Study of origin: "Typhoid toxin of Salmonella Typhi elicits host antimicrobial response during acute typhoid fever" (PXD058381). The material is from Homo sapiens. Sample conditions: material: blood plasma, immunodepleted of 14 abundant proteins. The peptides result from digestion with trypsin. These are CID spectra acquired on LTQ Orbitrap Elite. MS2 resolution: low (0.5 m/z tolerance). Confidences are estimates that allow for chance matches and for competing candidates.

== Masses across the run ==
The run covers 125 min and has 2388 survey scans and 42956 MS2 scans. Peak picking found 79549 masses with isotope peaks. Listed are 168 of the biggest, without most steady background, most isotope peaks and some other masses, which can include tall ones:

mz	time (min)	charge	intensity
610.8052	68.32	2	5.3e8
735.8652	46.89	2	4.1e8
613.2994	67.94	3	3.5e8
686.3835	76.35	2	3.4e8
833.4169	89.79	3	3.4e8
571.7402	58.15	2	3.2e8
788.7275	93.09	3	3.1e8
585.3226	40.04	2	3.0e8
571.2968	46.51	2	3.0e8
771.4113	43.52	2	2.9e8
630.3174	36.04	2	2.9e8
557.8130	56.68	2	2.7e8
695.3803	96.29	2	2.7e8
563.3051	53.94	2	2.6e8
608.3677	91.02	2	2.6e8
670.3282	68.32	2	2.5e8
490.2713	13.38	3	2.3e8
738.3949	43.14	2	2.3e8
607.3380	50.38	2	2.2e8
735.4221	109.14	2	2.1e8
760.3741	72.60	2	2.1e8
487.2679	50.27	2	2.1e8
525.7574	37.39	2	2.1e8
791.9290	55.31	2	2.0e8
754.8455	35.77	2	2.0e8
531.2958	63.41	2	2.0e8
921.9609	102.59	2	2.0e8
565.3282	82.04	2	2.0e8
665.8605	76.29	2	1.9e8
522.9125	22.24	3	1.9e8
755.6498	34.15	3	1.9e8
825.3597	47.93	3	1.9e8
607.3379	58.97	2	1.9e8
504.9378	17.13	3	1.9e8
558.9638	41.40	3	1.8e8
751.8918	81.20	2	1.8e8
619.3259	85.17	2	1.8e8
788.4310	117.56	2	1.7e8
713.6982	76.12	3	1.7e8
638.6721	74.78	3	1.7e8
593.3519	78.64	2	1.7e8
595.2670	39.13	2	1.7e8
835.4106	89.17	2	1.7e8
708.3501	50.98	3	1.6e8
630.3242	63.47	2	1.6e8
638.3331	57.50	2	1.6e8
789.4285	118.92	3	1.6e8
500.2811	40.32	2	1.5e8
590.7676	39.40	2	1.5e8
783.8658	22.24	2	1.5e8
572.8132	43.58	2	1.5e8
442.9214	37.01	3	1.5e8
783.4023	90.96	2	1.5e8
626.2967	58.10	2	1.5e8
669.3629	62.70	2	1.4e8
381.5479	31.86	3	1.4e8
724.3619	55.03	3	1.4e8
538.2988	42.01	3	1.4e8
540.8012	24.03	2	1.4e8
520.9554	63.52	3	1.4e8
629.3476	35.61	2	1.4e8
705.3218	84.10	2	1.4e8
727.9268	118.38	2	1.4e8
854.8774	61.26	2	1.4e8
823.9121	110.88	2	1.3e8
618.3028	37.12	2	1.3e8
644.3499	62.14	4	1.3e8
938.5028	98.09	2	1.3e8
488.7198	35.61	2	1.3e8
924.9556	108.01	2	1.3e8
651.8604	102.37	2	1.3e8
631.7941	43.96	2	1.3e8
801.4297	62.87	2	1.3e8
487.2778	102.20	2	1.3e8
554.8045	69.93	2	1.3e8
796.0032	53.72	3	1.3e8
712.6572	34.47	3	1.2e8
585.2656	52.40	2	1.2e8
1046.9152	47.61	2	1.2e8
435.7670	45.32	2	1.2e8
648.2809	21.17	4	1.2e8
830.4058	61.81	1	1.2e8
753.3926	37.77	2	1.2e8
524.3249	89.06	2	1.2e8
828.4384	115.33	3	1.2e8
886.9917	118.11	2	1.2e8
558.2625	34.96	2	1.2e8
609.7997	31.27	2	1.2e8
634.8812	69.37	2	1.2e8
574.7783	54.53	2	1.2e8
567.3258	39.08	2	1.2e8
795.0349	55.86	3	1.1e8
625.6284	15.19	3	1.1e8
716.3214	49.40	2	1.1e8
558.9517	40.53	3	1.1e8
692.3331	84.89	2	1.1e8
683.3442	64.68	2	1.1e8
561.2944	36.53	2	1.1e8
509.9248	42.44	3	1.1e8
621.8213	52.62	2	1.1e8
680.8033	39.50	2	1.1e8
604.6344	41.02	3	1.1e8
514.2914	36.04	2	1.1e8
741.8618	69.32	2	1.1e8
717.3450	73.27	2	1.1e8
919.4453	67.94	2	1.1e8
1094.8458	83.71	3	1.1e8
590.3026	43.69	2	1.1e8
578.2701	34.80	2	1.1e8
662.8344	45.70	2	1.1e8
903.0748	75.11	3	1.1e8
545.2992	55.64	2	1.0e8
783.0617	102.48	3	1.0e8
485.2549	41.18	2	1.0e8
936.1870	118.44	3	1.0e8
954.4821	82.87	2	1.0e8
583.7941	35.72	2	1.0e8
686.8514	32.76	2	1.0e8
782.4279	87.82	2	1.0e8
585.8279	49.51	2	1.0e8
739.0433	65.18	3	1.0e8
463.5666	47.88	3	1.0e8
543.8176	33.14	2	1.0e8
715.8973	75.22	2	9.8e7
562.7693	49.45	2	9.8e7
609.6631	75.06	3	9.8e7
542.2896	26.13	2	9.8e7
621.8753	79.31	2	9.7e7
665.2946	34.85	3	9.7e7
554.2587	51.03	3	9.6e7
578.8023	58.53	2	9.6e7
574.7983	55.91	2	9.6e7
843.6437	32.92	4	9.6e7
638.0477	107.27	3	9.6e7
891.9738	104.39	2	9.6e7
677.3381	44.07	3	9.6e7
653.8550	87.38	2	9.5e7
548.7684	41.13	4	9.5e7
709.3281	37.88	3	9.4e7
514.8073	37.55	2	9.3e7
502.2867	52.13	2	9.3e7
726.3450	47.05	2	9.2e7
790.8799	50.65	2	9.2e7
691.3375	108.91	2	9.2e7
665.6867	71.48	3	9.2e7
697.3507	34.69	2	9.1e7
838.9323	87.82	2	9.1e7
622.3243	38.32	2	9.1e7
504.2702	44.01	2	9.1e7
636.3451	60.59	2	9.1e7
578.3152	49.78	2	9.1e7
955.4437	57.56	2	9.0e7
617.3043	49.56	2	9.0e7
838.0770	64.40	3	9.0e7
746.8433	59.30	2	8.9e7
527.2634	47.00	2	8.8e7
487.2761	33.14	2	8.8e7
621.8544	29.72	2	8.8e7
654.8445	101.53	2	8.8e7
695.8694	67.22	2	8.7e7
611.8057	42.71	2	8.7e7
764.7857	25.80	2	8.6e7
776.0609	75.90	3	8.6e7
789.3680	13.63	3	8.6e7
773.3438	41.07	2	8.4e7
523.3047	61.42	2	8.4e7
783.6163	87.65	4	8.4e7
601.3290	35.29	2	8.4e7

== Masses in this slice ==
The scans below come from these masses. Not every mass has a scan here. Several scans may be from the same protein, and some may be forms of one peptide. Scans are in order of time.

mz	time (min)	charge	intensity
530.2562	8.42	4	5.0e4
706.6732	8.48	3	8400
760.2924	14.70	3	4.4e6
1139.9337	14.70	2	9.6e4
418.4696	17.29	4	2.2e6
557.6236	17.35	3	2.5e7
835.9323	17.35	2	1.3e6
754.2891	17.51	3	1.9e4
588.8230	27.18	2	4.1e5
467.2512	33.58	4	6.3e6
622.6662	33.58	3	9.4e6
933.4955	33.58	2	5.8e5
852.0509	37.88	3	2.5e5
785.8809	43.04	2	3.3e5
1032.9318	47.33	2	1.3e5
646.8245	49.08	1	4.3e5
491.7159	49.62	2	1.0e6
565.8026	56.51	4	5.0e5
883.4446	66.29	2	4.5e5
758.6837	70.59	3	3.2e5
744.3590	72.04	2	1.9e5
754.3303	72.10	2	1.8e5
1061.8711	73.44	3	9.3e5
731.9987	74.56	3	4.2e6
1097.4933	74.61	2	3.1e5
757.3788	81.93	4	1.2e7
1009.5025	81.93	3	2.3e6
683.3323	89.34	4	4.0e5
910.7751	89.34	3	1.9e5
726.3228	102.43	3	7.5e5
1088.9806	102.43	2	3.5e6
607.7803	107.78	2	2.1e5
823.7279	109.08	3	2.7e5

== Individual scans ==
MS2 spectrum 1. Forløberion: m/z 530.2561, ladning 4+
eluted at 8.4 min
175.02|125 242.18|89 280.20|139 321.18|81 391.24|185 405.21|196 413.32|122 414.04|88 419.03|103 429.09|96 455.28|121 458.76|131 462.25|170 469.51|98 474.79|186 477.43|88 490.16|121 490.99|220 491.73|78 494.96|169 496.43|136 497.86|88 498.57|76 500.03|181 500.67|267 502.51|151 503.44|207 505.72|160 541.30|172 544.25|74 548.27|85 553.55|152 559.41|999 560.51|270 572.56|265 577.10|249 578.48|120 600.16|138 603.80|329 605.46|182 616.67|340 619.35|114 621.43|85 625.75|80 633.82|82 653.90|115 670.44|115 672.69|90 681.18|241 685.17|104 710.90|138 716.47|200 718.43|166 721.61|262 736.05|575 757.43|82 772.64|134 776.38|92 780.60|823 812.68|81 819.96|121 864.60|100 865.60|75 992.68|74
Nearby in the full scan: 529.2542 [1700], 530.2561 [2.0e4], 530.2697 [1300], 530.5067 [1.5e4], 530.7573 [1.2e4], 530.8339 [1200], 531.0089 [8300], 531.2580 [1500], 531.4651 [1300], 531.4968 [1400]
Best hit: (+27.99)-SC(+57.02)EYKGRPPKAGAEPASER [85%]; none of these [15%]
From: Isoform LMW of Kininogen-1 (KNG1, P01042-2) (or a close relative)
Fragment assignments: y1 +R at 175.02 | y3 +SE at 391.24 | y4 +A at 462.25 | y5 +P at 559.41 | y12++ at 605.46 | y15++ +KGR at 776.38 | b3 +(+27.99)-SC(+57.02)E at 405.21 | b7++ at 455.28 | b10++ +PPK at 616.67 | b14++ at 780.60 | b16++ +PA at 864.60 | y5-H2O at 541.30 | y5 M+1 at 560.51

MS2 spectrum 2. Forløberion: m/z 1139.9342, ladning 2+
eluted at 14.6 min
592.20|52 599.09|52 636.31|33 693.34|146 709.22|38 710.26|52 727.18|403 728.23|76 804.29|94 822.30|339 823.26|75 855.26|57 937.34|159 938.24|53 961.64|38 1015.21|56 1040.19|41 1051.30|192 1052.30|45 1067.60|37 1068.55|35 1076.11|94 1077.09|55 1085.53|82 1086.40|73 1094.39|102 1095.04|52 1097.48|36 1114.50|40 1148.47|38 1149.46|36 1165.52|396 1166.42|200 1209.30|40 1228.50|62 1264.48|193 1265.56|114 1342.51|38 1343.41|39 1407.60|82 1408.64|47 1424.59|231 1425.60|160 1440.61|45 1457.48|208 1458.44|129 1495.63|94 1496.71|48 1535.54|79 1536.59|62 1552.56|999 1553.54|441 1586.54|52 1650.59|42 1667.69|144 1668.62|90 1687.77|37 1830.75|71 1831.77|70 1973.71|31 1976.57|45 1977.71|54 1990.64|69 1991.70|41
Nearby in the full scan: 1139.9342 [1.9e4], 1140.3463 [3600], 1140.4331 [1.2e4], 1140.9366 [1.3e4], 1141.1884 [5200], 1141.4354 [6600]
Best hit: KC(+57.02)C(+57.02)YDGAC(+57.02)VNNDETC(+57.02)EQR [99%]
From: Complement C5 (C5, P01031)
Fragment assignments: y4 at 592.20 | y5 +T at 693.34 | y6 +E at 822.30 | y7 +D at 937.34 | y8 +N at 1051.30 | y9 +N at 1165.52 | y10 +V at 1264.48 | y11 +C(+57.02) at 1424.59 | y12 +A at 1495.63 | y13 +G at 1552.56 | y14 +D at 1667.69 | y16 +C(+57.02)Y at 1990.64 | y17++ +C(+57.02) at 1076.11 | b5 at 727.18 | b7 +GA at 855.26 | b8 +C(+57.02) at 1015.21 | b9 +V at 1114.50 | b10 +N at 1228.50 | b11 +N at 1342.51 | b12 +D at 1457.48 | b13 +E at 1586.54 | b14 +T at 1687.77 | b16 +C(+57.02)E at 1976.57 | y6-H2O at 804.29 | y9-NH3 at 1148.47 | y11-NH3 at 1407.60 | y13-NH3 at 1535.54 | y14-NH3 at 1650.59 | y16-NH3 at 1973.71 | b5-H2O at 709.22 | b5-NH3 at 710.26 | b9-NH3 at 1097.48 | b12-NH3 at 1440.61 | b5 M+1 at 728.23 | y6 M+1 at 823.26 | y7 M+1 at 938.24 | y8 M+1 at 1052.30 | y9 M+1 at 1166.42 | y10 M+1 at 1265.56 | b11 M+1 at 1343.41 | y11-NH3 M+1 at 1408.64 | y11 M+1 at 1425.60 | b12 M+1 at 1458.44 | y12 M+1 at 1496.71 | y13-NH3 M+1 at 1536.59 | y13 M+1 at 1553.54 | y14 M+1 at 1668.62 | b16 M+1 at 1977.71 | y16 M+1 at 1991.70

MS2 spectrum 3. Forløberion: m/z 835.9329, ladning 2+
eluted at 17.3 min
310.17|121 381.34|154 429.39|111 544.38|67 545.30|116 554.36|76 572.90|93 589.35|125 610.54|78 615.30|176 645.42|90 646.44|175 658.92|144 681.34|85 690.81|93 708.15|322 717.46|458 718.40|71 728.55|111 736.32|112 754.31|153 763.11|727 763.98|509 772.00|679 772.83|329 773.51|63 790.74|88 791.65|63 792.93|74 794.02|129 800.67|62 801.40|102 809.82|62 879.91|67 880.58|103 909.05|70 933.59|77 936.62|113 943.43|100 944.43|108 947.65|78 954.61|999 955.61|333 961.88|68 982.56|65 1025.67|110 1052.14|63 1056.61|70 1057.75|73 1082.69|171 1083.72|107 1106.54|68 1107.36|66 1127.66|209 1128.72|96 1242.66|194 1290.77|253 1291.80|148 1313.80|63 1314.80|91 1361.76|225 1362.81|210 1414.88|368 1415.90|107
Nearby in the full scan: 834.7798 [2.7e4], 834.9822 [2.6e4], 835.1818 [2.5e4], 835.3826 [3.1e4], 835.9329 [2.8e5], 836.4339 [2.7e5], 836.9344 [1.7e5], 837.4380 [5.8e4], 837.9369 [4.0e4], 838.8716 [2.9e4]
Best hit: KQTAC(+57.02)KPEIAYAYK [99%]
From: Complement C5 (C5, P01031)
Fragment assignments: y2 +YK at 310.17 | y3 +A at 381.34 | y4 +Y at 544.38 | y5 +A at 615.30 | y6 +I at 728.55 | y8 +PE at 954.61 | y9 +K at 1082.69 | y10 +C(+57.02) at 1242.66 | y11 +A at 1313.80 | y12 +T at 1414.88 | y12++ at 708.15 | y13++ +Q at 772.00 | b4 at 429.39 | b5 +C(+57.02) at 589.35 | b6 +K at 717.46 | b8 +PE at 943.43 | b9 +I at 1056.61 | b10 +A at 1127.66 | b11 +Y at 1290.77 | b12 +A at 1361.76 | y8-H2O at 936.62 | b13++ or y13-H2O++ at 763.11 | b6 M+1 at 718.40 | y8 M+1 at 955.61 | y9 M+1 at 1083.72 | b10 M+1 at 1128.72 | b11 M+1 at 1291.80 | b12 M+1 at 1362.81 | y12 M+1 at 1415.90

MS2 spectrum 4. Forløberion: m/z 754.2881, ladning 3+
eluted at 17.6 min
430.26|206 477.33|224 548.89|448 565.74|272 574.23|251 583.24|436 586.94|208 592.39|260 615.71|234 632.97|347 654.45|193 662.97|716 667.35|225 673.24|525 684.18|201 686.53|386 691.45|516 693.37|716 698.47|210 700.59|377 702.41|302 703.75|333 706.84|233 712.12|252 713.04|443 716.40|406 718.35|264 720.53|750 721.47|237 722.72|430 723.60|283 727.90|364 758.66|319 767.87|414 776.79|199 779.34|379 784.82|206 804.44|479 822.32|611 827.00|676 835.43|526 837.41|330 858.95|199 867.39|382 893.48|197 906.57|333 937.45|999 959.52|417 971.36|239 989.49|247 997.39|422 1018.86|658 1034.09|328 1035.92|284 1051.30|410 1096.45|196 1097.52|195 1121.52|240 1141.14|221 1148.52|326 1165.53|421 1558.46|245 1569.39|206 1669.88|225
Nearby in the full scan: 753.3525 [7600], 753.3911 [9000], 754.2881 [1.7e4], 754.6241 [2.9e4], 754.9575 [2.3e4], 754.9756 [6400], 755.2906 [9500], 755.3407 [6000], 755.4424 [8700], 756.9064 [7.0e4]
Compared with scan 2, the neutral mass is about 18.01 Da lighter. Recurring here: that scan's y4, y5, y6, y7 and y9. Moved by the same mass: that scan's b7 to 837.41, b8 to 997.39, b9 to 1096.45.
Best hit: KC(+57.02)C(+57.02)YD(-18.01)GAC(+57.02)VNNDETC(+57.02)EQR [85%]; none of these [15%]
From: Complement C5 (C5, P01031)
Fragment assignments: y4 at 592.39 | y5 +T at 693.37 | y6 +E at 822.32 | y7 +D at 937.45 | y9 +NN at 1165.53 | y9++ at 583.24 | y10++ +V at 632.97 | y11++ +C(+57.02) at 713.04 | y13++ +GA at 776.79 | b7 at 837.41 | b8 +C(+57.02) at 997.39 | b9 +V at 1096.45 | b9++ at 548.89 | b11++ +NN at 662.97 | b12++ +D at 720.53 | b13++ +E at 784.82 | b14++ +T at 835.43 | y4-H2O or y9-H2O++ at 574.23

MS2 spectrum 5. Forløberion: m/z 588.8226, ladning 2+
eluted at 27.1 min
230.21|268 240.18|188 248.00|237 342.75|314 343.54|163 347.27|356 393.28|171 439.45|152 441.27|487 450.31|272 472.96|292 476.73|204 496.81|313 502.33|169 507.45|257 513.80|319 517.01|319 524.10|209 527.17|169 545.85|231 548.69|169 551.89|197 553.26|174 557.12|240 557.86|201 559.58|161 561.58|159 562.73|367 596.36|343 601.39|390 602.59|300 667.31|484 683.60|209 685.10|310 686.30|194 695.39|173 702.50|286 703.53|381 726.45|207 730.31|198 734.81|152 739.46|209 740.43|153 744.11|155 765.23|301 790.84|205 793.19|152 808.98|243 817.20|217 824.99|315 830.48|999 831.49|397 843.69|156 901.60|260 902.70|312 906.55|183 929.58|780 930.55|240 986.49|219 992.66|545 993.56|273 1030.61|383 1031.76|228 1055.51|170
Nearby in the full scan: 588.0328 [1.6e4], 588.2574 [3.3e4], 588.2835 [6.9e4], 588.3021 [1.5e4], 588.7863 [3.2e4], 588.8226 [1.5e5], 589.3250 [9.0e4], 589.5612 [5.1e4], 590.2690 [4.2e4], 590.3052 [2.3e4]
Best hit: (+27.99)-RPGVYTQVTK [80%]; none of these [20%]
From: Factor VII-activating protease (HABP2, Q14520), if the peptide is right
Fragment assignments: y3 +VTK at 347.27 | y6 +YTQ at 739.46 | y9 +PGV at 992.66 | y9++ at 496.81 | b5 at 601.39 | b6 +T at 702.50 | b7 +Q at 830.48 | b8 +V at 929.58 | b9 +T at 1030.61 | y2-H2O at 230.21 | a8 at 901.60 | b7 M+1 at 831.49 | b8 M+1 at 930.55 | y9 M+1 at 993.56 | b9 M+1 at 1031.76

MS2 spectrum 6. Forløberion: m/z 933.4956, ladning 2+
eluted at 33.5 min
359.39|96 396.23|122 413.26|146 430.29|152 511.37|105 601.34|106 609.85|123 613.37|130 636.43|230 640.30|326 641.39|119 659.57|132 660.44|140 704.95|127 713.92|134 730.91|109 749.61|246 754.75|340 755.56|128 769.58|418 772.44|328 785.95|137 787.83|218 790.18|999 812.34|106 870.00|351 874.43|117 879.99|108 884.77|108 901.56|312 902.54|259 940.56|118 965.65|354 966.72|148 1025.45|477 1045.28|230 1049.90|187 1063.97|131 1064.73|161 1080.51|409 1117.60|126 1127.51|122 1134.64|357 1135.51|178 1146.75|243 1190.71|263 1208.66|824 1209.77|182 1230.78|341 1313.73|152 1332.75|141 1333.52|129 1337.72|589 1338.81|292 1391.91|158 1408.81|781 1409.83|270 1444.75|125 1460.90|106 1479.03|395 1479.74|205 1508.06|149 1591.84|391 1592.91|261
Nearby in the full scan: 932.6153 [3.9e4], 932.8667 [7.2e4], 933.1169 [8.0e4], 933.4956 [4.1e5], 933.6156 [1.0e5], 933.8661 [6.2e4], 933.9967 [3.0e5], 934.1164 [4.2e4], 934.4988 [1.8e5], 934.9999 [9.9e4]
Best hit: TGEAVAEKDSEITFIKK [99%]
From: Complement C5 (C5, P01031)
Fragment assignments: y5 at 636.43 | y6 +I at 749.61 | y8 +SE at 965.65 | y9 +D at 1080.51 | y10 +K at 1208.66 | y11 +E at 1337.72 | y12 +A at 1408.81 | y12++ at 704.95 | y13 +V at 1508.06 | y13++ at 754.75 | y14++ +A at 790.18 | b4 at 359.39 | b9 at 901.56 | b11 +SE at 1117.60 | b12 +I at 1230.78 | b15 +TFI at 1591.84 | y10-H2O at 1190.71 | b6-H2O at 511.37 | b7-H2O at 640.30 | b13-H2O at 1313.73 | a5 at 430.29 | b7-H2O M+1 at 641.39 | y8 M+1 at 966.72 | y10 M+1 at 1209.77 | y11 M+1 at 1338.81 | y12 M+1 at 1409.83 | b15 M+1 at 1592.91

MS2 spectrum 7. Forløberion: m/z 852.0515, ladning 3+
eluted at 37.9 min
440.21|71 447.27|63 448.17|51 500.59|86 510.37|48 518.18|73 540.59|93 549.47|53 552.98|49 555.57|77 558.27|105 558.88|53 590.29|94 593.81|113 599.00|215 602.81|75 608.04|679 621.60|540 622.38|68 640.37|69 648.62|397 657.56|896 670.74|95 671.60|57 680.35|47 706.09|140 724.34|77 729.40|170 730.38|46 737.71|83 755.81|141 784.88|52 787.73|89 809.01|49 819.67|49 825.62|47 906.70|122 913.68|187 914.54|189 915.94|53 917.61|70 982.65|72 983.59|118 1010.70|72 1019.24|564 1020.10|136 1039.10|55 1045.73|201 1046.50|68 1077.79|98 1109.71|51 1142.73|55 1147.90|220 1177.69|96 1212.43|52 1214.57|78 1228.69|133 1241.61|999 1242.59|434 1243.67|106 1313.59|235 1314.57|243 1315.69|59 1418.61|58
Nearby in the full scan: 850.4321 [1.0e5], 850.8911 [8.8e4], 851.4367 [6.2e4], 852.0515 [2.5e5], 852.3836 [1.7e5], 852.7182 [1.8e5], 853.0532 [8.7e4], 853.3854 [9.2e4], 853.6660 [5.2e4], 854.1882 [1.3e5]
Best hit: HPYTGPSC(+57.02)SQVVPVC(+57.02)RPNPC(+57.02)QN [90%]
From: Factor VII-activating protease (HABP2, Q14520)
Fragment assignments: y4 at 518.18 | y6 +PN at 729.40 | y8 +C(+57.02)R at 1045.73 | y10 +PV at 1241.61 | y10++ at 621.60 | y11++ +V at 670.74 | b10++ at 558.27 | b11 +V at 1214.57 | b11++ at 608.04 | b12 +V at 1313.59 | b12++ at 657.56 | b13++ +P at 706.09 | b14++ +V at 755.81 | b16++ +C(+57.02)R at 913.68 | b18++ +PN at 1019.24 | b20++ +PC(+57.02) at 1147.90 | b11-H2O++ at 599.00 | b12-H2O++ at 648.62 | y6 M+1 at 730.38 | y10 M+1 at 1242.59 | b12 M+1 at 1314.57

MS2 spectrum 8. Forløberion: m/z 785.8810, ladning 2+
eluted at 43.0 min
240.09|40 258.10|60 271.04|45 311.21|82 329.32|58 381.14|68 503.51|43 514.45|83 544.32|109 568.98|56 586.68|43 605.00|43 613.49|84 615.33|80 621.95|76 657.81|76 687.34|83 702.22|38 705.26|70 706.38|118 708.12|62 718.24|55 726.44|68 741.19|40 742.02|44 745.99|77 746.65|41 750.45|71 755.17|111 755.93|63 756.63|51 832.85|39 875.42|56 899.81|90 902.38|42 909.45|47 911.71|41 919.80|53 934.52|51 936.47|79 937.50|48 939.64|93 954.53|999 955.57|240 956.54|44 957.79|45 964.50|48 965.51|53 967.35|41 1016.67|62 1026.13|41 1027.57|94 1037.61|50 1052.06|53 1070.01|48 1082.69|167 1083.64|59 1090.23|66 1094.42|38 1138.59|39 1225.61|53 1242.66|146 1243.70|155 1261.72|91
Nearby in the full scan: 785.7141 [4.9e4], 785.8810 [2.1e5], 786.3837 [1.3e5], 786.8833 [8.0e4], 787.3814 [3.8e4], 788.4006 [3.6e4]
Against scan 3, the neutral mass is about 100.10 Da lighter. Recurring here: scan 3's y3, y4, y5, y8, y9 and y10. Moved by the same mass: that scan's b4 to 329.32 (b3 here), b10 to 1027.57 (b9 here), b12 to 1261.72 (b11 here).
Best hit: (+27.99)-QTAC(+57.02)KPEIAYAYK [90%]
From: Complement C5 (C5, P01031)
Fragment assignments: y3 +AYK at 381.14 | y4 +Y at 544.32 | y5 +A at 615.33 | y8 +PEI at 954.53 | y9 +K at 1082.69 | y10 +C(+57.02) at 1242.66 | y10++ at 621.95 | b2 +(+27.99)-QT at 258.10 | b3 +A at 329.32 | b9 at 1027.57 | b9++ at 514.45 | b11 +YA at 1261.72 | y8-H2O at 936.47 | y10-NH3 at 1225.61 | b2-H2O at 240.09 | b3-H2O at 311.21 | b11-H2O at 1243.70 | y8 M+1 at 955.57 | y9 M+1 at 1083.64

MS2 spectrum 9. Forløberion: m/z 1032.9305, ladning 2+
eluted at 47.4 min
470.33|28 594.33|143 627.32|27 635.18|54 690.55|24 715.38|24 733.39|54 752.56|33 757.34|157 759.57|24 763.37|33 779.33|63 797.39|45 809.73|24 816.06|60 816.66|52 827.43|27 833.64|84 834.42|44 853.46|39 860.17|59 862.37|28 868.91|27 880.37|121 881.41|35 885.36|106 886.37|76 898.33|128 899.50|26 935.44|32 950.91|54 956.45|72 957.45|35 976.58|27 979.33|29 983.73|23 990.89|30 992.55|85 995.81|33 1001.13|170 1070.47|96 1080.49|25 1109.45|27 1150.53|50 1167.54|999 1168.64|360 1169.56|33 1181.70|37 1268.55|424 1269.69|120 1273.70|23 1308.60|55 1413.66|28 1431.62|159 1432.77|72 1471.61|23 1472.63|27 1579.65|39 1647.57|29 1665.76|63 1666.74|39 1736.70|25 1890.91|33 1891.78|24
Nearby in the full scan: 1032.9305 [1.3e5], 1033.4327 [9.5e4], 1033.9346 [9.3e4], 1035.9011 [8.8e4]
Best hit: GGDVASM(+15.99)YTPNAQYC(+57.02)QMR [99%]
From: Plasma kallikrein (KLKB1, P03952)
Fragment assignments: y4 at 594.33 | y5 +Y at 757.34 | y6 +Q at 885.36 | y7 +A at 956.45 | y8 +N at 1070.47 | y9 +P at 1167.54 | y10 +T at 1268.55 | y11 +Y at 1431.62 | y13 +SM(+15.99) at 1665.76 | y13++ at 833.64 | y14 +A at 1736.70 | y14++ at 868.91 | b8 at 797.39 | b9 +T at 898.33 | b11 +PN at 1109.45 | b13 +AQ at 1308.60 | b14 +Y at 1471.61 | b17 +C(+57.02)QM at 1890.91 | y9-NH3 at 1150.53 | y11-H2O at 1413.66 | b8-H2O at 779.33 | b9-H2O at 880.37 | y6 M+1 at 886.37 | b9 M+1 at 899.50 | y7 M+1 at 957.45 | y9 M+1 at 1168.64 | y10 M+1 at 1269.69 | y11 M+1 at 1432.77 | y13 M+1 at 1666.74 | b17 M+1 at 1891.78

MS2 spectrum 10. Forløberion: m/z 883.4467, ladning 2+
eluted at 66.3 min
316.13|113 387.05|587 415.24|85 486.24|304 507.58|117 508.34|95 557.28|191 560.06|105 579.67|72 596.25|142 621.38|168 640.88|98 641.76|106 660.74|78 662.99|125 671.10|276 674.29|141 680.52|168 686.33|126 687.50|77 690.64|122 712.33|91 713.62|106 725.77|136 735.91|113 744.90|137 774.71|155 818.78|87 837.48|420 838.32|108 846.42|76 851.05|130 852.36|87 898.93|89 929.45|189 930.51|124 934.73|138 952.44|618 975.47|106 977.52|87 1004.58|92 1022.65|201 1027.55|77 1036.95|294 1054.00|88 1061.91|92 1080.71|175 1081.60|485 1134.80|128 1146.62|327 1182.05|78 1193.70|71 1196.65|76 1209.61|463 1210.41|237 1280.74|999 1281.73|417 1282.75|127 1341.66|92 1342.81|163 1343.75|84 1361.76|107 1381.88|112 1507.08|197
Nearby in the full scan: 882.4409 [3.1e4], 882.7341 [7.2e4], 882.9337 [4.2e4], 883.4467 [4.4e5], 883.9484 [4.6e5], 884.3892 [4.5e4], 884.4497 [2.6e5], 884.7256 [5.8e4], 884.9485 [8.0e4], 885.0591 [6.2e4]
Best hit: (+27.99)-TGEAVAEKDSEITFIK [90%]
From: Complement C5 (C5, P01031)
Fragment assignments: y4 at 508.34 | y5 +I at 621.38 | y7 +SE at 837.48 | y8 +D at 952.44 | y9 +K at 1080.71 | y10 +E at 1209.61 | y11 +A at 1280.74 | y11++ at 640.88 | y12++ +V at 690.64 | b3 +(+27.99)-TGE at 316.13 | b4 +A at 387.05 | b5 +V at 486.24 | b6 +A at 557.28 | b7 +E at 686.33 | b9 +KD at 929.45 | b13++ at 680.52 | y12-H2O at 1361.76 | b13-H2O at 1341.66 | y7 M+1 at 838.32 | b9 M+1 at 930.51 | y10 M+1 at 1210.41 | y11 M+1 at 1281.73

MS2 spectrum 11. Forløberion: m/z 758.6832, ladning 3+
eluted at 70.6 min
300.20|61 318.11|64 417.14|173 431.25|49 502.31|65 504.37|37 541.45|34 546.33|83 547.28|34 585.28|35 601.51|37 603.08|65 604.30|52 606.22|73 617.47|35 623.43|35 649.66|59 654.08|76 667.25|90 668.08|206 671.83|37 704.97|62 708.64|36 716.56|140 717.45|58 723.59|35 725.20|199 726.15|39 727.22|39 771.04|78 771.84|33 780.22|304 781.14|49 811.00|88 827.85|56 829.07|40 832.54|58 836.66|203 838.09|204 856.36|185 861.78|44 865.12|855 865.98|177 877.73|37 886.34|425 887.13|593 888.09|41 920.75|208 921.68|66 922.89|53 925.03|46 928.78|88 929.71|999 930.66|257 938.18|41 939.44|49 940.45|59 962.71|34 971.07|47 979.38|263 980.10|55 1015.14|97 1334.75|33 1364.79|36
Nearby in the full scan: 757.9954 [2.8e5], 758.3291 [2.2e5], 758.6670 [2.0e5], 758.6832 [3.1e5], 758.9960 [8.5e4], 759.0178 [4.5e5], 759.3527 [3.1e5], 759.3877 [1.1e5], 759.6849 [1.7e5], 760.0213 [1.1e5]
Best hit: (+27.99)-MSAVEGIC(+57.02)TSESPVIDHQGTK [35%]; none of these [65%]
From: Complement C5 (C5, P01031), if the peptide is right
Fragment assignments: y10++ at 541.45 | y12++ +SE at 649.66 | y14++ +C(+57.02)T at 780.22 | y15++ +I at 836.66 | y16++ +G at 865.12 | y17++ +E at 929.71 | y18++ +V at 979.38 | b3 +(+27.99)-MSA at 318.11 | b4 +V at 417.14 | b5 +E at 546.33 | b7 +GI at 716.56 | y6-H2O at 667.25 | y17-H2O++ at 920.75 | b3-H2O at 300.20 | b6-H2O at 585.28 | y16-H2O++ or y16-NH3++ at 856.36 | b5 M+1 at 547.28 | b7 M+1 at 717.45

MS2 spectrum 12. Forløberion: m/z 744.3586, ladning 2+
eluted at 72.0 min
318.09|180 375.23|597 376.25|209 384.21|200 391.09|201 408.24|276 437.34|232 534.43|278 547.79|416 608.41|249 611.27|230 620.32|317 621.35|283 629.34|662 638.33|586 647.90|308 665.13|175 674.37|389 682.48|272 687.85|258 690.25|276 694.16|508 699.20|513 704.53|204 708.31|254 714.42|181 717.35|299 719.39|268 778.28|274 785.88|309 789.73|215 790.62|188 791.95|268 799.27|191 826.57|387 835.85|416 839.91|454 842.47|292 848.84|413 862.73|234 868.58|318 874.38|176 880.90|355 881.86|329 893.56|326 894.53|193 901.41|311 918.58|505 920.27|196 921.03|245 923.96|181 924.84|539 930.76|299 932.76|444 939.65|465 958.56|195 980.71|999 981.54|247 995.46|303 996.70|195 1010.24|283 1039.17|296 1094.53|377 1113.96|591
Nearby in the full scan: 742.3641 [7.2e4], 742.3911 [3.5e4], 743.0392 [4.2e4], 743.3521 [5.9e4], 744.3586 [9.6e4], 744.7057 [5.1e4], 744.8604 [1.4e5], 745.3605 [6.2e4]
Best hit: (+27.99)-IAYGTQGSSGYSLR [90%]
From: Plasma kallikrein (KLKB1, P03952)
Fragment assignments: y3 +SLR at 375.23 | y6 +SGY at 682.48 | y8 +GS at 826.57 | b5 at 534.43 | b7 +QG at 719.39 | b9 +SS at 893.56 | b9 M+1 at 894.53

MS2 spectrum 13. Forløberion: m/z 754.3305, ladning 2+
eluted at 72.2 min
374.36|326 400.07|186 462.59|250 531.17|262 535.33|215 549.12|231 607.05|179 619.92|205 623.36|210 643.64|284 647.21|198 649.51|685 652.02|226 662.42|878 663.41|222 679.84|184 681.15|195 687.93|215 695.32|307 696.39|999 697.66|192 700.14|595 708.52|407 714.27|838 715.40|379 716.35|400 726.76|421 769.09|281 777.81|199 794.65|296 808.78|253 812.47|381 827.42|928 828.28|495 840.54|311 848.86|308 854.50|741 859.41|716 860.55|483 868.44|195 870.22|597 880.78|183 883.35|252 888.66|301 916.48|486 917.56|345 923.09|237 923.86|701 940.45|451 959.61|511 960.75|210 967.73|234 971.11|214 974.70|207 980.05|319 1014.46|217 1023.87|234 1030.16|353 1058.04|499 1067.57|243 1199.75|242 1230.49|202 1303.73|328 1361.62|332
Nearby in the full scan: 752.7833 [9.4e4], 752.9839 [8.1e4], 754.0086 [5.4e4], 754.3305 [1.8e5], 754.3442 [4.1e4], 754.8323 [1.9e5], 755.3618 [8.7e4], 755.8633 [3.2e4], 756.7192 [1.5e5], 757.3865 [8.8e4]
Best hit: (+27.99)-QC(+57.02)TMFYSTSNIK [40%]; none of these [60%]
From: Complement C5 (C5, P01031), if the peptide is right
Fragment assignments: y3 +NIK at 374.36 | y6 +STS at 649.51 | y7 +Y at 812.47 | y8 +F at 959.61 | b5 at 696.39 | b6 +Y at 859.41 | b11 at 1361.62 | b4-H2O at 531.17 | b10-H2O at 1230.49 | b6 M+1 at 860.55 | y8 M+1 at 960.75

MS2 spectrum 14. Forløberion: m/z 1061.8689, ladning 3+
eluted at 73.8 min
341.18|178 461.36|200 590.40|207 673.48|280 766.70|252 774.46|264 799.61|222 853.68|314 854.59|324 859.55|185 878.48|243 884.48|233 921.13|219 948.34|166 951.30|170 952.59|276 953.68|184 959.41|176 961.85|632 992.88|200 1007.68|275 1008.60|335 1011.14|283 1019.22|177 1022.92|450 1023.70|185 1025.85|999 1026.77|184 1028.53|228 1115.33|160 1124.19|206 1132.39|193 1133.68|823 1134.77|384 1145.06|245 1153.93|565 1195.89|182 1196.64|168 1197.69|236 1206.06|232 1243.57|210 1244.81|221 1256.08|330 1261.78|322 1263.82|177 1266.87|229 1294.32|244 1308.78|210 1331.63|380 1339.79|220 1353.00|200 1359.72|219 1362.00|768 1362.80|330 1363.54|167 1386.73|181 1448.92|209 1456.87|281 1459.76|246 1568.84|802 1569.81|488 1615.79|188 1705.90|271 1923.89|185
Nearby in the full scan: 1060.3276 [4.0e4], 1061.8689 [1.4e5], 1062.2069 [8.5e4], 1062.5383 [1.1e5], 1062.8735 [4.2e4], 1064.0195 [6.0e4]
Best hit: RMPITYDN(+0.98)GFLFIHTDKPVYTPDQSVK [60%]; none of these [40%]
From: Complement C5 (C5, P01031), if the peptide is right
Fragment assignments: y4 at 461.36 | y6 +PD at 673.48 | y7 +T at 774.46 | y10 +PVY at 1133.68 | y11 +K at 1261.78 | y20++ at 1153.93 | y25++ at 1448.92 | b12 at 1456.87 | b16++ at 961.85 | b17++ +K at 1025.85 | b19++ +PV at 1124.19 | b20++ +Y at 1206.06 | b21++ +T at 1256.08 | b23++ +PD at 1362.00 | b24+++ +Q at 951.30 | y11-NH3 at 1244.81 | y12-NH3 at 1359.72 | b7-H2O at 859.55 | b19-H2O++ at 1115.33 | y10 M+1 at 1134.77

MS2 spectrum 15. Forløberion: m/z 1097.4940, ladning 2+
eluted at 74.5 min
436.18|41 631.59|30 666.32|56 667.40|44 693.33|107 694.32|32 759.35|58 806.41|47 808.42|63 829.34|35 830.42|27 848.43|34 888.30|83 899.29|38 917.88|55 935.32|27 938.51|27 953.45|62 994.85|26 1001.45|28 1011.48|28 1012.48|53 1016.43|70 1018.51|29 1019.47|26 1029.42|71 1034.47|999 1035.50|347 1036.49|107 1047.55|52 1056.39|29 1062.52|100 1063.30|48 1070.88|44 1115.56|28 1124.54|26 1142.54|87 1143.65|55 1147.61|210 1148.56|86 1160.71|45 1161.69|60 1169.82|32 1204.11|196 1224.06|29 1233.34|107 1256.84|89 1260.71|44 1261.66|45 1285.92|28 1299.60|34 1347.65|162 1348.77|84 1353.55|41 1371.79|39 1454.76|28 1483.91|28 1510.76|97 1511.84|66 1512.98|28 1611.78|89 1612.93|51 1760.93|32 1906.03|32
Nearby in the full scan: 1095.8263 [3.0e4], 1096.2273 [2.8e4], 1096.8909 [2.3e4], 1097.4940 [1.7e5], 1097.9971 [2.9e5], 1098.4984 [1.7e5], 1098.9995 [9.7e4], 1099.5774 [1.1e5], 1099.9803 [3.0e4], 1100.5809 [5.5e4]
Best hit: C(+57.02)QFFTYSLLPEDC(+57.02)KEEK [99%]
From: Plasma kallikrein (KLKB1, P03952)
Fragment assignments: y5 at 693.33 | y6 +D at 808.42 | y8 +PE at 1034.47 | y9 +L at 1147.61 | y10 +L at 1260.71 | y11 +S at 1347.65 | y12 +Y at 1510.76 | y13 +T at 1611.78 | y13++ at 806.41 | y15 +FF at 1906.03 | y15++ at 953.45 | b3 +C(+57.02)QF at 436.18 | b8 at 1047.55 | b9 +L at 1160.71 | y8-H2O at 1016.43 | b5-H2O at 666.32 | b6-H2O at 829.34 | b8-H2O at 1029.42 | b9-H2O at 1142.54 | y5 M+1 at 694.32 | y8 M+1 at 1035.50 | y9 M+1 at 1148.56 | y11 M+1 at 1348.77 | y12 M+1 at 1511.84 | y13 M+1 at 1612.93

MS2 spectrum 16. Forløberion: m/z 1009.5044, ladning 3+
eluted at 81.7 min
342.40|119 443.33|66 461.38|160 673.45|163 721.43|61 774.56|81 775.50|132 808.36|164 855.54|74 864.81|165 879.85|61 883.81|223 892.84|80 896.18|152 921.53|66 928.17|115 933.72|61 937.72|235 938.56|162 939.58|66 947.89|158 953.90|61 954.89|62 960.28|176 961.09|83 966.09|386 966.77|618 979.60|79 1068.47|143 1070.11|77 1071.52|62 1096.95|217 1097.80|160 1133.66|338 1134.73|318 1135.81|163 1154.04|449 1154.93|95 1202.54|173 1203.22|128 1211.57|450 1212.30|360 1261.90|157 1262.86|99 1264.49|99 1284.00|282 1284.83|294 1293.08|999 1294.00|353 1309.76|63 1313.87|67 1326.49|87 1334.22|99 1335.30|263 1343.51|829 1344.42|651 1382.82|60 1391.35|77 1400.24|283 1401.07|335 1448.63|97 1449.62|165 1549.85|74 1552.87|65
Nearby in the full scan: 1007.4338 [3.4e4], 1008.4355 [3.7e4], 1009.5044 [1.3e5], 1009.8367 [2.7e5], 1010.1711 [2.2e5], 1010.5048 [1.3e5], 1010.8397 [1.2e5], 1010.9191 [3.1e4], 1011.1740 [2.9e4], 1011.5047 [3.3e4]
Best hit: MPITYDNGFLFIHTDKPVYTPDQSVK [99%]
From: Complement C5 (C5, P01031)
Fragment assignments: y4 at 461.38 | y6 +PD at 673.45 | y7 +T at 774.56 | y10 +PVY at 1133.66 | y11 +K at 1261.90 | y14++ +HTD at 808.36 | y15++ +I at 864.81 | y18++ +FLF at 1068.47 | y19++ +G at 1096.95 | y20++ +N at 1154.04 | y21++ +D at 1211.57 | y22++ +Y at 1293.08 | y23++ +T at 1343.51 | y24+++ +I at 933.72 | y25++ +P at 1448.63 | y25+++ at 966.09 | b3 +MPI at 342.40 | b6 +TYD at 721.43 | b13 at 1549.85 | b13++ at 775.50 | b15++ +TD at 883.81 | b16++ +K at 947.89 | y15-H2O++ at 855.54 | y23-H2O++ at 1334.22 | y11 M+1 at 1262.86

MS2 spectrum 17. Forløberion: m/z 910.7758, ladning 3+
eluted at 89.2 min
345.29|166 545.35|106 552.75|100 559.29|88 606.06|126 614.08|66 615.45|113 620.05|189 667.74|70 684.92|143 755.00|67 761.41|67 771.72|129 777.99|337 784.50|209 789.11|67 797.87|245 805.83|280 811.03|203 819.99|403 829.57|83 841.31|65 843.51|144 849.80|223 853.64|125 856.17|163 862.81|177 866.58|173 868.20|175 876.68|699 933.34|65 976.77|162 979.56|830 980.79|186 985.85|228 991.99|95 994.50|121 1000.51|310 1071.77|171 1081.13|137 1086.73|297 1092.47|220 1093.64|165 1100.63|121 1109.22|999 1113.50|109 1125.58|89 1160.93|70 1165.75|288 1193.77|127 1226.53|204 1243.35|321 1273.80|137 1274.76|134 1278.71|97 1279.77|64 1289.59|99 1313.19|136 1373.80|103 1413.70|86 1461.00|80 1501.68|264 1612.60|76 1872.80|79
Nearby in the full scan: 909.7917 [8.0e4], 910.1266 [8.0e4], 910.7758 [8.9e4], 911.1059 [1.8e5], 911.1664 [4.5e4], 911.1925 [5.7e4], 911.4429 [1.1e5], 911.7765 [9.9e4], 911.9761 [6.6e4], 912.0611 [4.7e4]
Best hit: ALSEIGC(+57.02)HMNIFQHLAFSDVDVAR [99%]
From: Plasma kallikrein (KLKB1, P03952)
Fragment assignments: y3 +VAR at 345.29 | y5 +VD at 559.29 | y7 +SD at 761.41 | y9 +AF at 979.56 | y10 +L at 1092.47 | y11++ +H at 615.45 | y15++ at 866.58 | y17++ +HM at 1000.51 | y17+++ at 667.74 | y19++ +GC(+57.02) at 1109.22 | y20++ +I at 1165.75 | y22++ +SE at 1273.80 | b10 at 1113.50 | b11 +I at 1226.53 | b11++ at 614.08 | b12 +F at 1373.80 | b13 +Q at 1501.68 | b14++ +H at 819.99 | b15++ +L at 876.68 | b17++ +AF at 985.85 | b19++ +SD at 1086.73 | b21++ +VD at 1193.77 | b22++ +V at 1243.35 | b23++ +A at 1278.71 | b14-H2O++ at 811.03 | b8 or b15-NH3++ at 868.20 | y10 M+1 at 1093.64

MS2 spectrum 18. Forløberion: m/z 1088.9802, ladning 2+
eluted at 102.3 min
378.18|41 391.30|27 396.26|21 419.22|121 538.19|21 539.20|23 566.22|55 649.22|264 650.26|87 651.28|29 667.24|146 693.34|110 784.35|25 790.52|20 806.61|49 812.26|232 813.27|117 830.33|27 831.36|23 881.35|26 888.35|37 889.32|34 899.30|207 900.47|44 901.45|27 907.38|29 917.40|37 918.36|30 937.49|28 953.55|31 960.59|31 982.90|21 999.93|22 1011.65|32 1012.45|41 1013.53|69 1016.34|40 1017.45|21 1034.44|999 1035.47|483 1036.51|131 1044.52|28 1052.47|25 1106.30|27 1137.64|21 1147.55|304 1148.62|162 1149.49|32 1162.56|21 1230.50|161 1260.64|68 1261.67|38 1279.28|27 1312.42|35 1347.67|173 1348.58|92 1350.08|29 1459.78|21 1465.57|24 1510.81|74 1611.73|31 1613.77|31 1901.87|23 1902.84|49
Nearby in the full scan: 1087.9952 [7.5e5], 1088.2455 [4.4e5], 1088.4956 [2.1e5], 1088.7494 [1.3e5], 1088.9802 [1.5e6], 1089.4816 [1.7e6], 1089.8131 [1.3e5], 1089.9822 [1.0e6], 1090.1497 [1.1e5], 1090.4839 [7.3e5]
Compared with scan 15, this peptide measures about 17.03 Da lighter. The peaks in common include scan 15's y8, y9, y10, y11, y12, y13, y13++ and y15++. Shifted by that mass: scan 15's b3 to 419.22.
Best hit: C(+39.99)QFFTYSLLPEDC(+57.02)KEEK [75%]; none of these [25%]
From: Plasma kallikrein (KLKB1, P03952), if the peptide is right
Fragment assignments: y5 at 693.34 | y7 +ED at 937.49 | y8 +P at 1034.44 | y9 +L at 1147.55 | y10 +L at 1260.64 | y11 +S at 1347.67 | y12 +Y at 1510.81 | y13 +T at 1611.73 | y13++ at 806.61 | y15++ +FF at 953.55 | b3 +C(+39.99)QF at 419.22 | b4 +F at 566.22 | b5 +T at 667.24 | b6 +Y at 830.33 | b7 +S at 917.40 | b15 at 1901.87 | y6-H2O at 790.52 | b5-H2O at 649.22 | b6-H2O at 812.26 | b7-H2O at 899.30 | b8-H2O at 1012.45 | b8-NH3 at 1013.53 | a3 at 391.30 | a4 at 538.19 | y8 M+1 at 1035.47 | y9 M+1 at 1148.62 | y10 M+1 at 1261.67 | y11 M+1 at 1348.58

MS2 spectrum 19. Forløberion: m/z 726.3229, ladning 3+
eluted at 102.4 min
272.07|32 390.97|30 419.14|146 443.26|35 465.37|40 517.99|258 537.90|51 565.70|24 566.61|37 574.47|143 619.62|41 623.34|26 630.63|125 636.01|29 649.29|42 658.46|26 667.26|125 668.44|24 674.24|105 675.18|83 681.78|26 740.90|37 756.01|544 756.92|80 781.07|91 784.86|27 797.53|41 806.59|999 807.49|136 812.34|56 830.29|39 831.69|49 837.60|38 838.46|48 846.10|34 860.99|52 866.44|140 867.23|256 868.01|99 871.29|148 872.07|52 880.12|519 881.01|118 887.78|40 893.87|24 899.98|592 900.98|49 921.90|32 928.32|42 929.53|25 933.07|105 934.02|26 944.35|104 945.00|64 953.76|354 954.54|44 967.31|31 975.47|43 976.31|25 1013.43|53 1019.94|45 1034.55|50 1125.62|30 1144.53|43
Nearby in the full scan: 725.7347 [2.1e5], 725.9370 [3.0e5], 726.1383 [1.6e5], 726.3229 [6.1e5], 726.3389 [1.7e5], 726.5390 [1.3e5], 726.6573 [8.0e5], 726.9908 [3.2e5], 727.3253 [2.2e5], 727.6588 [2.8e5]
Against scan 15, this peptide measures about 17.03 Da lighter. Shared peaks include scan 15's y8, y13++ and y15++. Moved by the same mass: scan 15's b3 to 419.14.
Best hit: C(+39.99)QFFTYSLLPEDC(+57.02)KEEK [75%]; none of these [25%]
From: Plasma kallikrein (KLKB1, P03952), if the peptide is right
Fragment assignments: y8 at 1034.55 | y8++ at 517.99 | y9++ +L at 574.47 | y11++ +SL at 674.24 | y12++ +Y at 756.01 | y13++ +T at 806.59 | y14++ +F at 880.12 | y15++ +F at 953.76 | b2 +C(+39.99)Q at 272.07 | b3 +F at 419.14 | b5 +FT at 667.26 | b6 +Y at 830.29 | y15-H2O++ at 944.35 | b5-H2O at 649.29 | b6-H2O at 812.34 | y10++ or y15-NH3+++ at 630.63 | y14-H2O++ or y14-NH3++ at 871.29 | b5 M+1 at 668.44

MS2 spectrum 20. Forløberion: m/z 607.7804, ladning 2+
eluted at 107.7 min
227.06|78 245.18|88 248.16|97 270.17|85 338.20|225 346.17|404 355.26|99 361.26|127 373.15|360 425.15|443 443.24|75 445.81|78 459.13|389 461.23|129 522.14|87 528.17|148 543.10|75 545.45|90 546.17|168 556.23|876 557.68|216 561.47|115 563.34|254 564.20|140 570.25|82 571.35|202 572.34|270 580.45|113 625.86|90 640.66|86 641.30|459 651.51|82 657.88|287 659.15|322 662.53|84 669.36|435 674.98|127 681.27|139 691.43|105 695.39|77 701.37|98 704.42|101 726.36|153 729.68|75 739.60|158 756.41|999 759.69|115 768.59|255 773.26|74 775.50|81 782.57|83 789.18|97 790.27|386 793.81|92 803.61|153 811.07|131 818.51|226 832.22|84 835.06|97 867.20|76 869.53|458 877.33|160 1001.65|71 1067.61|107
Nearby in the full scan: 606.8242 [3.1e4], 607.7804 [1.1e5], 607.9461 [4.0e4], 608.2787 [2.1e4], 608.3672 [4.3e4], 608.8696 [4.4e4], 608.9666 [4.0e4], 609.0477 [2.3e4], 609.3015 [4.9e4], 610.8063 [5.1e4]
Best hit: (+27.99)-EGMLSIMSYR [90%]
From: Complement C5 (C5, P01031)
Fragment assignments: y2 +YR at 338.20 | y3 +S at 425.15 | y4 +M at 556.23 | y5 +I at 669.36 | y6 +S at 756.41 | y7 +L at 869.53 | b3 +(+27.99)-EGM at 346.17 | b4 +L at 459.13 | b5 +S at 546.17 | b6 +I at 659.15 | b7 +M at 790.27 | b8 +S at 877.33 | b5-H2O at 528.17 | b6-H2O at 641.30 | b7-NH3 at 773.26

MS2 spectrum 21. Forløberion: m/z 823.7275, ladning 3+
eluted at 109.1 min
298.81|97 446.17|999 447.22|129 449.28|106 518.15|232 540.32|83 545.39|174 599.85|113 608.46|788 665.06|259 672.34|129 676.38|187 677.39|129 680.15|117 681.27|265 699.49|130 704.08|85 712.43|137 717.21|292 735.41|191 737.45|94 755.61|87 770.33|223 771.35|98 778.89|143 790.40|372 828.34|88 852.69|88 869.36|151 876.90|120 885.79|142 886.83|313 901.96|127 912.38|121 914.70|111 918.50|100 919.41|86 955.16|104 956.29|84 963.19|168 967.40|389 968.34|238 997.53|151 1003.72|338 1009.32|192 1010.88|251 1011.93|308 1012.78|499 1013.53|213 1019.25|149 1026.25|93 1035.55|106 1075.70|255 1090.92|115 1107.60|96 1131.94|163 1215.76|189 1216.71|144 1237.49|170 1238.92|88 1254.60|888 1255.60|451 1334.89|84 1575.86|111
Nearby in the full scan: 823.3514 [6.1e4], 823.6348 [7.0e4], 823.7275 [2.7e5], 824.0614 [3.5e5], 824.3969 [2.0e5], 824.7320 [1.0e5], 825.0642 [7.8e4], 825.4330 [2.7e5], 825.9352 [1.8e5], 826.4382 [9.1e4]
Best hit: (+27.99)-FSDASYQSINIPVTQNMVPSSR [75%]; FS(+27.99)DASYQSINIPVTQNMVPSSR [10%]; none of these [15%]
Same sequence; the site is what is uncertain.
From: Complement C5 (C5, P01031)
Fragment assignments, assuming the first: y4 at 446.17 | y5 +V at 545.39 | y6 +M at 676.38 | y7 +N at 790.40 | y8 +Q at 918.50 | y11 +PVT at 1215.76 | y11++ at 608.46 | y12++ +I at 665.06 | y14++ +IN at 778.89 | y17++ +YQS at 967.40 | b4 at 449.28 | b11 at 1254.60 | b17++ at 963.19 | b18++ +V at 1012.78 | b6-H2O at 681.27 | b18-H2O++ at 1003.72 | y4 M+1 at 447.22 | y11 M+1 at 1216.71 | b11 M+1 at 1255.60

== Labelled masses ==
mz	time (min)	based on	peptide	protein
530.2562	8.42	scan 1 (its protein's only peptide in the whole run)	(+27.99)-SC(+57.02)EYKGRPPKAGAEPASER	KNG1 (or a close relative) (rests on one peptide)
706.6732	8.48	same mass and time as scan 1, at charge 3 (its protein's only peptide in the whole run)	(+27.99)-SC(+57.02)EYKGRPPKAGAEPASER	KNG1 (or a close relative) (rests on one peptide)
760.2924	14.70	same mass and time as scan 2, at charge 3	KC(+57.02)C(+57.02)YDGAC(+57.02)VNNDETC(+57.02)EQR	C5
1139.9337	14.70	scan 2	KC(+57.02)C(+57.02)YDGAC(+57.02)VNNDETC(+57.02)EQR	C5
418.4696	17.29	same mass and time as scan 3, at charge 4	KQTAC(+57.02)KPEIAYAYK	C5
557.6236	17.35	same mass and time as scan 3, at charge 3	KQTAC(+57.02)KPEIAYAYK	C5
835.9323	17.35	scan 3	KQTAC(+57.02)KPEIAYAYK	C5
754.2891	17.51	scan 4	KC(+57.02)C(+57.02)YD(-18.01)GAC(+57.02)VNNDETC(+57.02)EQR	C5
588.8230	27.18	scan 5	(+27.99)-RPGVYTQVTK (uncertain)	HABP2, if the peptide is right
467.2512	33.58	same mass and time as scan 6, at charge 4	TGEAVAEKDSEITFIKK	C5
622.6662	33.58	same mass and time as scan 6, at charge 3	TGEAVAEKDSEITFIKK	C5
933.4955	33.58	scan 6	TGEAVAEKDSEITFIKK	C5
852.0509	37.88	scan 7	HPYTGPSC(+57.02)SQVVPVC(+57.02)RPNPC(+57.02)QN	HABP2
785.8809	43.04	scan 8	(+27.99)-QTAC(+57.02)KPEIAYAYK	C5
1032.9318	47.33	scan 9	GGDVASM(+15.99)YTPNAQYC(+57.02)QMR	KLKB1
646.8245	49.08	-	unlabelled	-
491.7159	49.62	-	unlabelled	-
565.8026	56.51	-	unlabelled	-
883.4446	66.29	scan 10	(+27.99)-TGEAVAEKDSEITFIK	C5
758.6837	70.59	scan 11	(+27.99)-MSAVEGIC(+57.02)TSESPVIDHQGTK (only a guess)	C5, if the peptide is right
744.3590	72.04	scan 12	(+27.99)-IAYGTQGSSGYSLR	KLKB1
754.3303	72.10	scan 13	(+27.99)-QC(+57.02)TMFYSTSNIK (only a guess)	C5, if the peptide is right
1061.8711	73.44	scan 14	RMPITYDN(+0.98)GFLFIHTDKPVYTPDQSVK (uncertain)	C5, if the peptide is right
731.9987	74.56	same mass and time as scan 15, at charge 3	C(+57.02)QFFTYSLLPEDC(+57.02)KEEK	KLKB1
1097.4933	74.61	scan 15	C(+57.02)QFFTYSLLPEDC(+57.02)KEEK	KLKB1
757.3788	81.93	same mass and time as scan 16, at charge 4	MPITYDNGFLFIHTDKPVYTPDQSVK	C5
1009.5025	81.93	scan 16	MPITYDNGFLFIHTDKPVYTPDQSVK	C5
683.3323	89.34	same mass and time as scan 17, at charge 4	ALSEIGC(+57.02)HMNIFQHLAFSDVDVAR	KLKB1
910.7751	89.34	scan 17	ALSEIGC(+57.02)HMNIFQHLAFSDVDVAR	KLKB1
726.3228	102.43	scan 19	C(+39.99)QFFTYSLLPEDC(+57.02)KEEK (uncertain)	KLKB1, if the peptide is right
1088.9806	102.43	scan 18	C(+39.99)QFFTYSLLPEDC(+57.02)KEEK (uncertain)	KLKB1, if the peptide is right
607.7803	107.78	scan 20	(+27.99)-EGMLSIMSYR	C5
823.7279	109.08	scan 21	(+27.99)-FSDASYQSINIPVTQNMVPSSR (site uncertain)	C5

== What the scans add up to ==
- Scans 2, 3, 4, 6, 8, 10, 16, 20 and 21: 8 peptides of Complement C5 (C5, P01031). These scans cover residues 117-142, 518-539, 697-714, 1051-1060, 1549-1562 and 1587-1603 of its 1676 residues. Scans 11, 13 and 14 may belong here too.
- Scans 9, 12, 15 and 17: 4 peptides of Plasma kallikrein (KLKB1, P03952). These scans cover residues 33-50, 195-218, 328-344 and 360-373 of its 638 residues. Scans 18 and 19 may belong here too.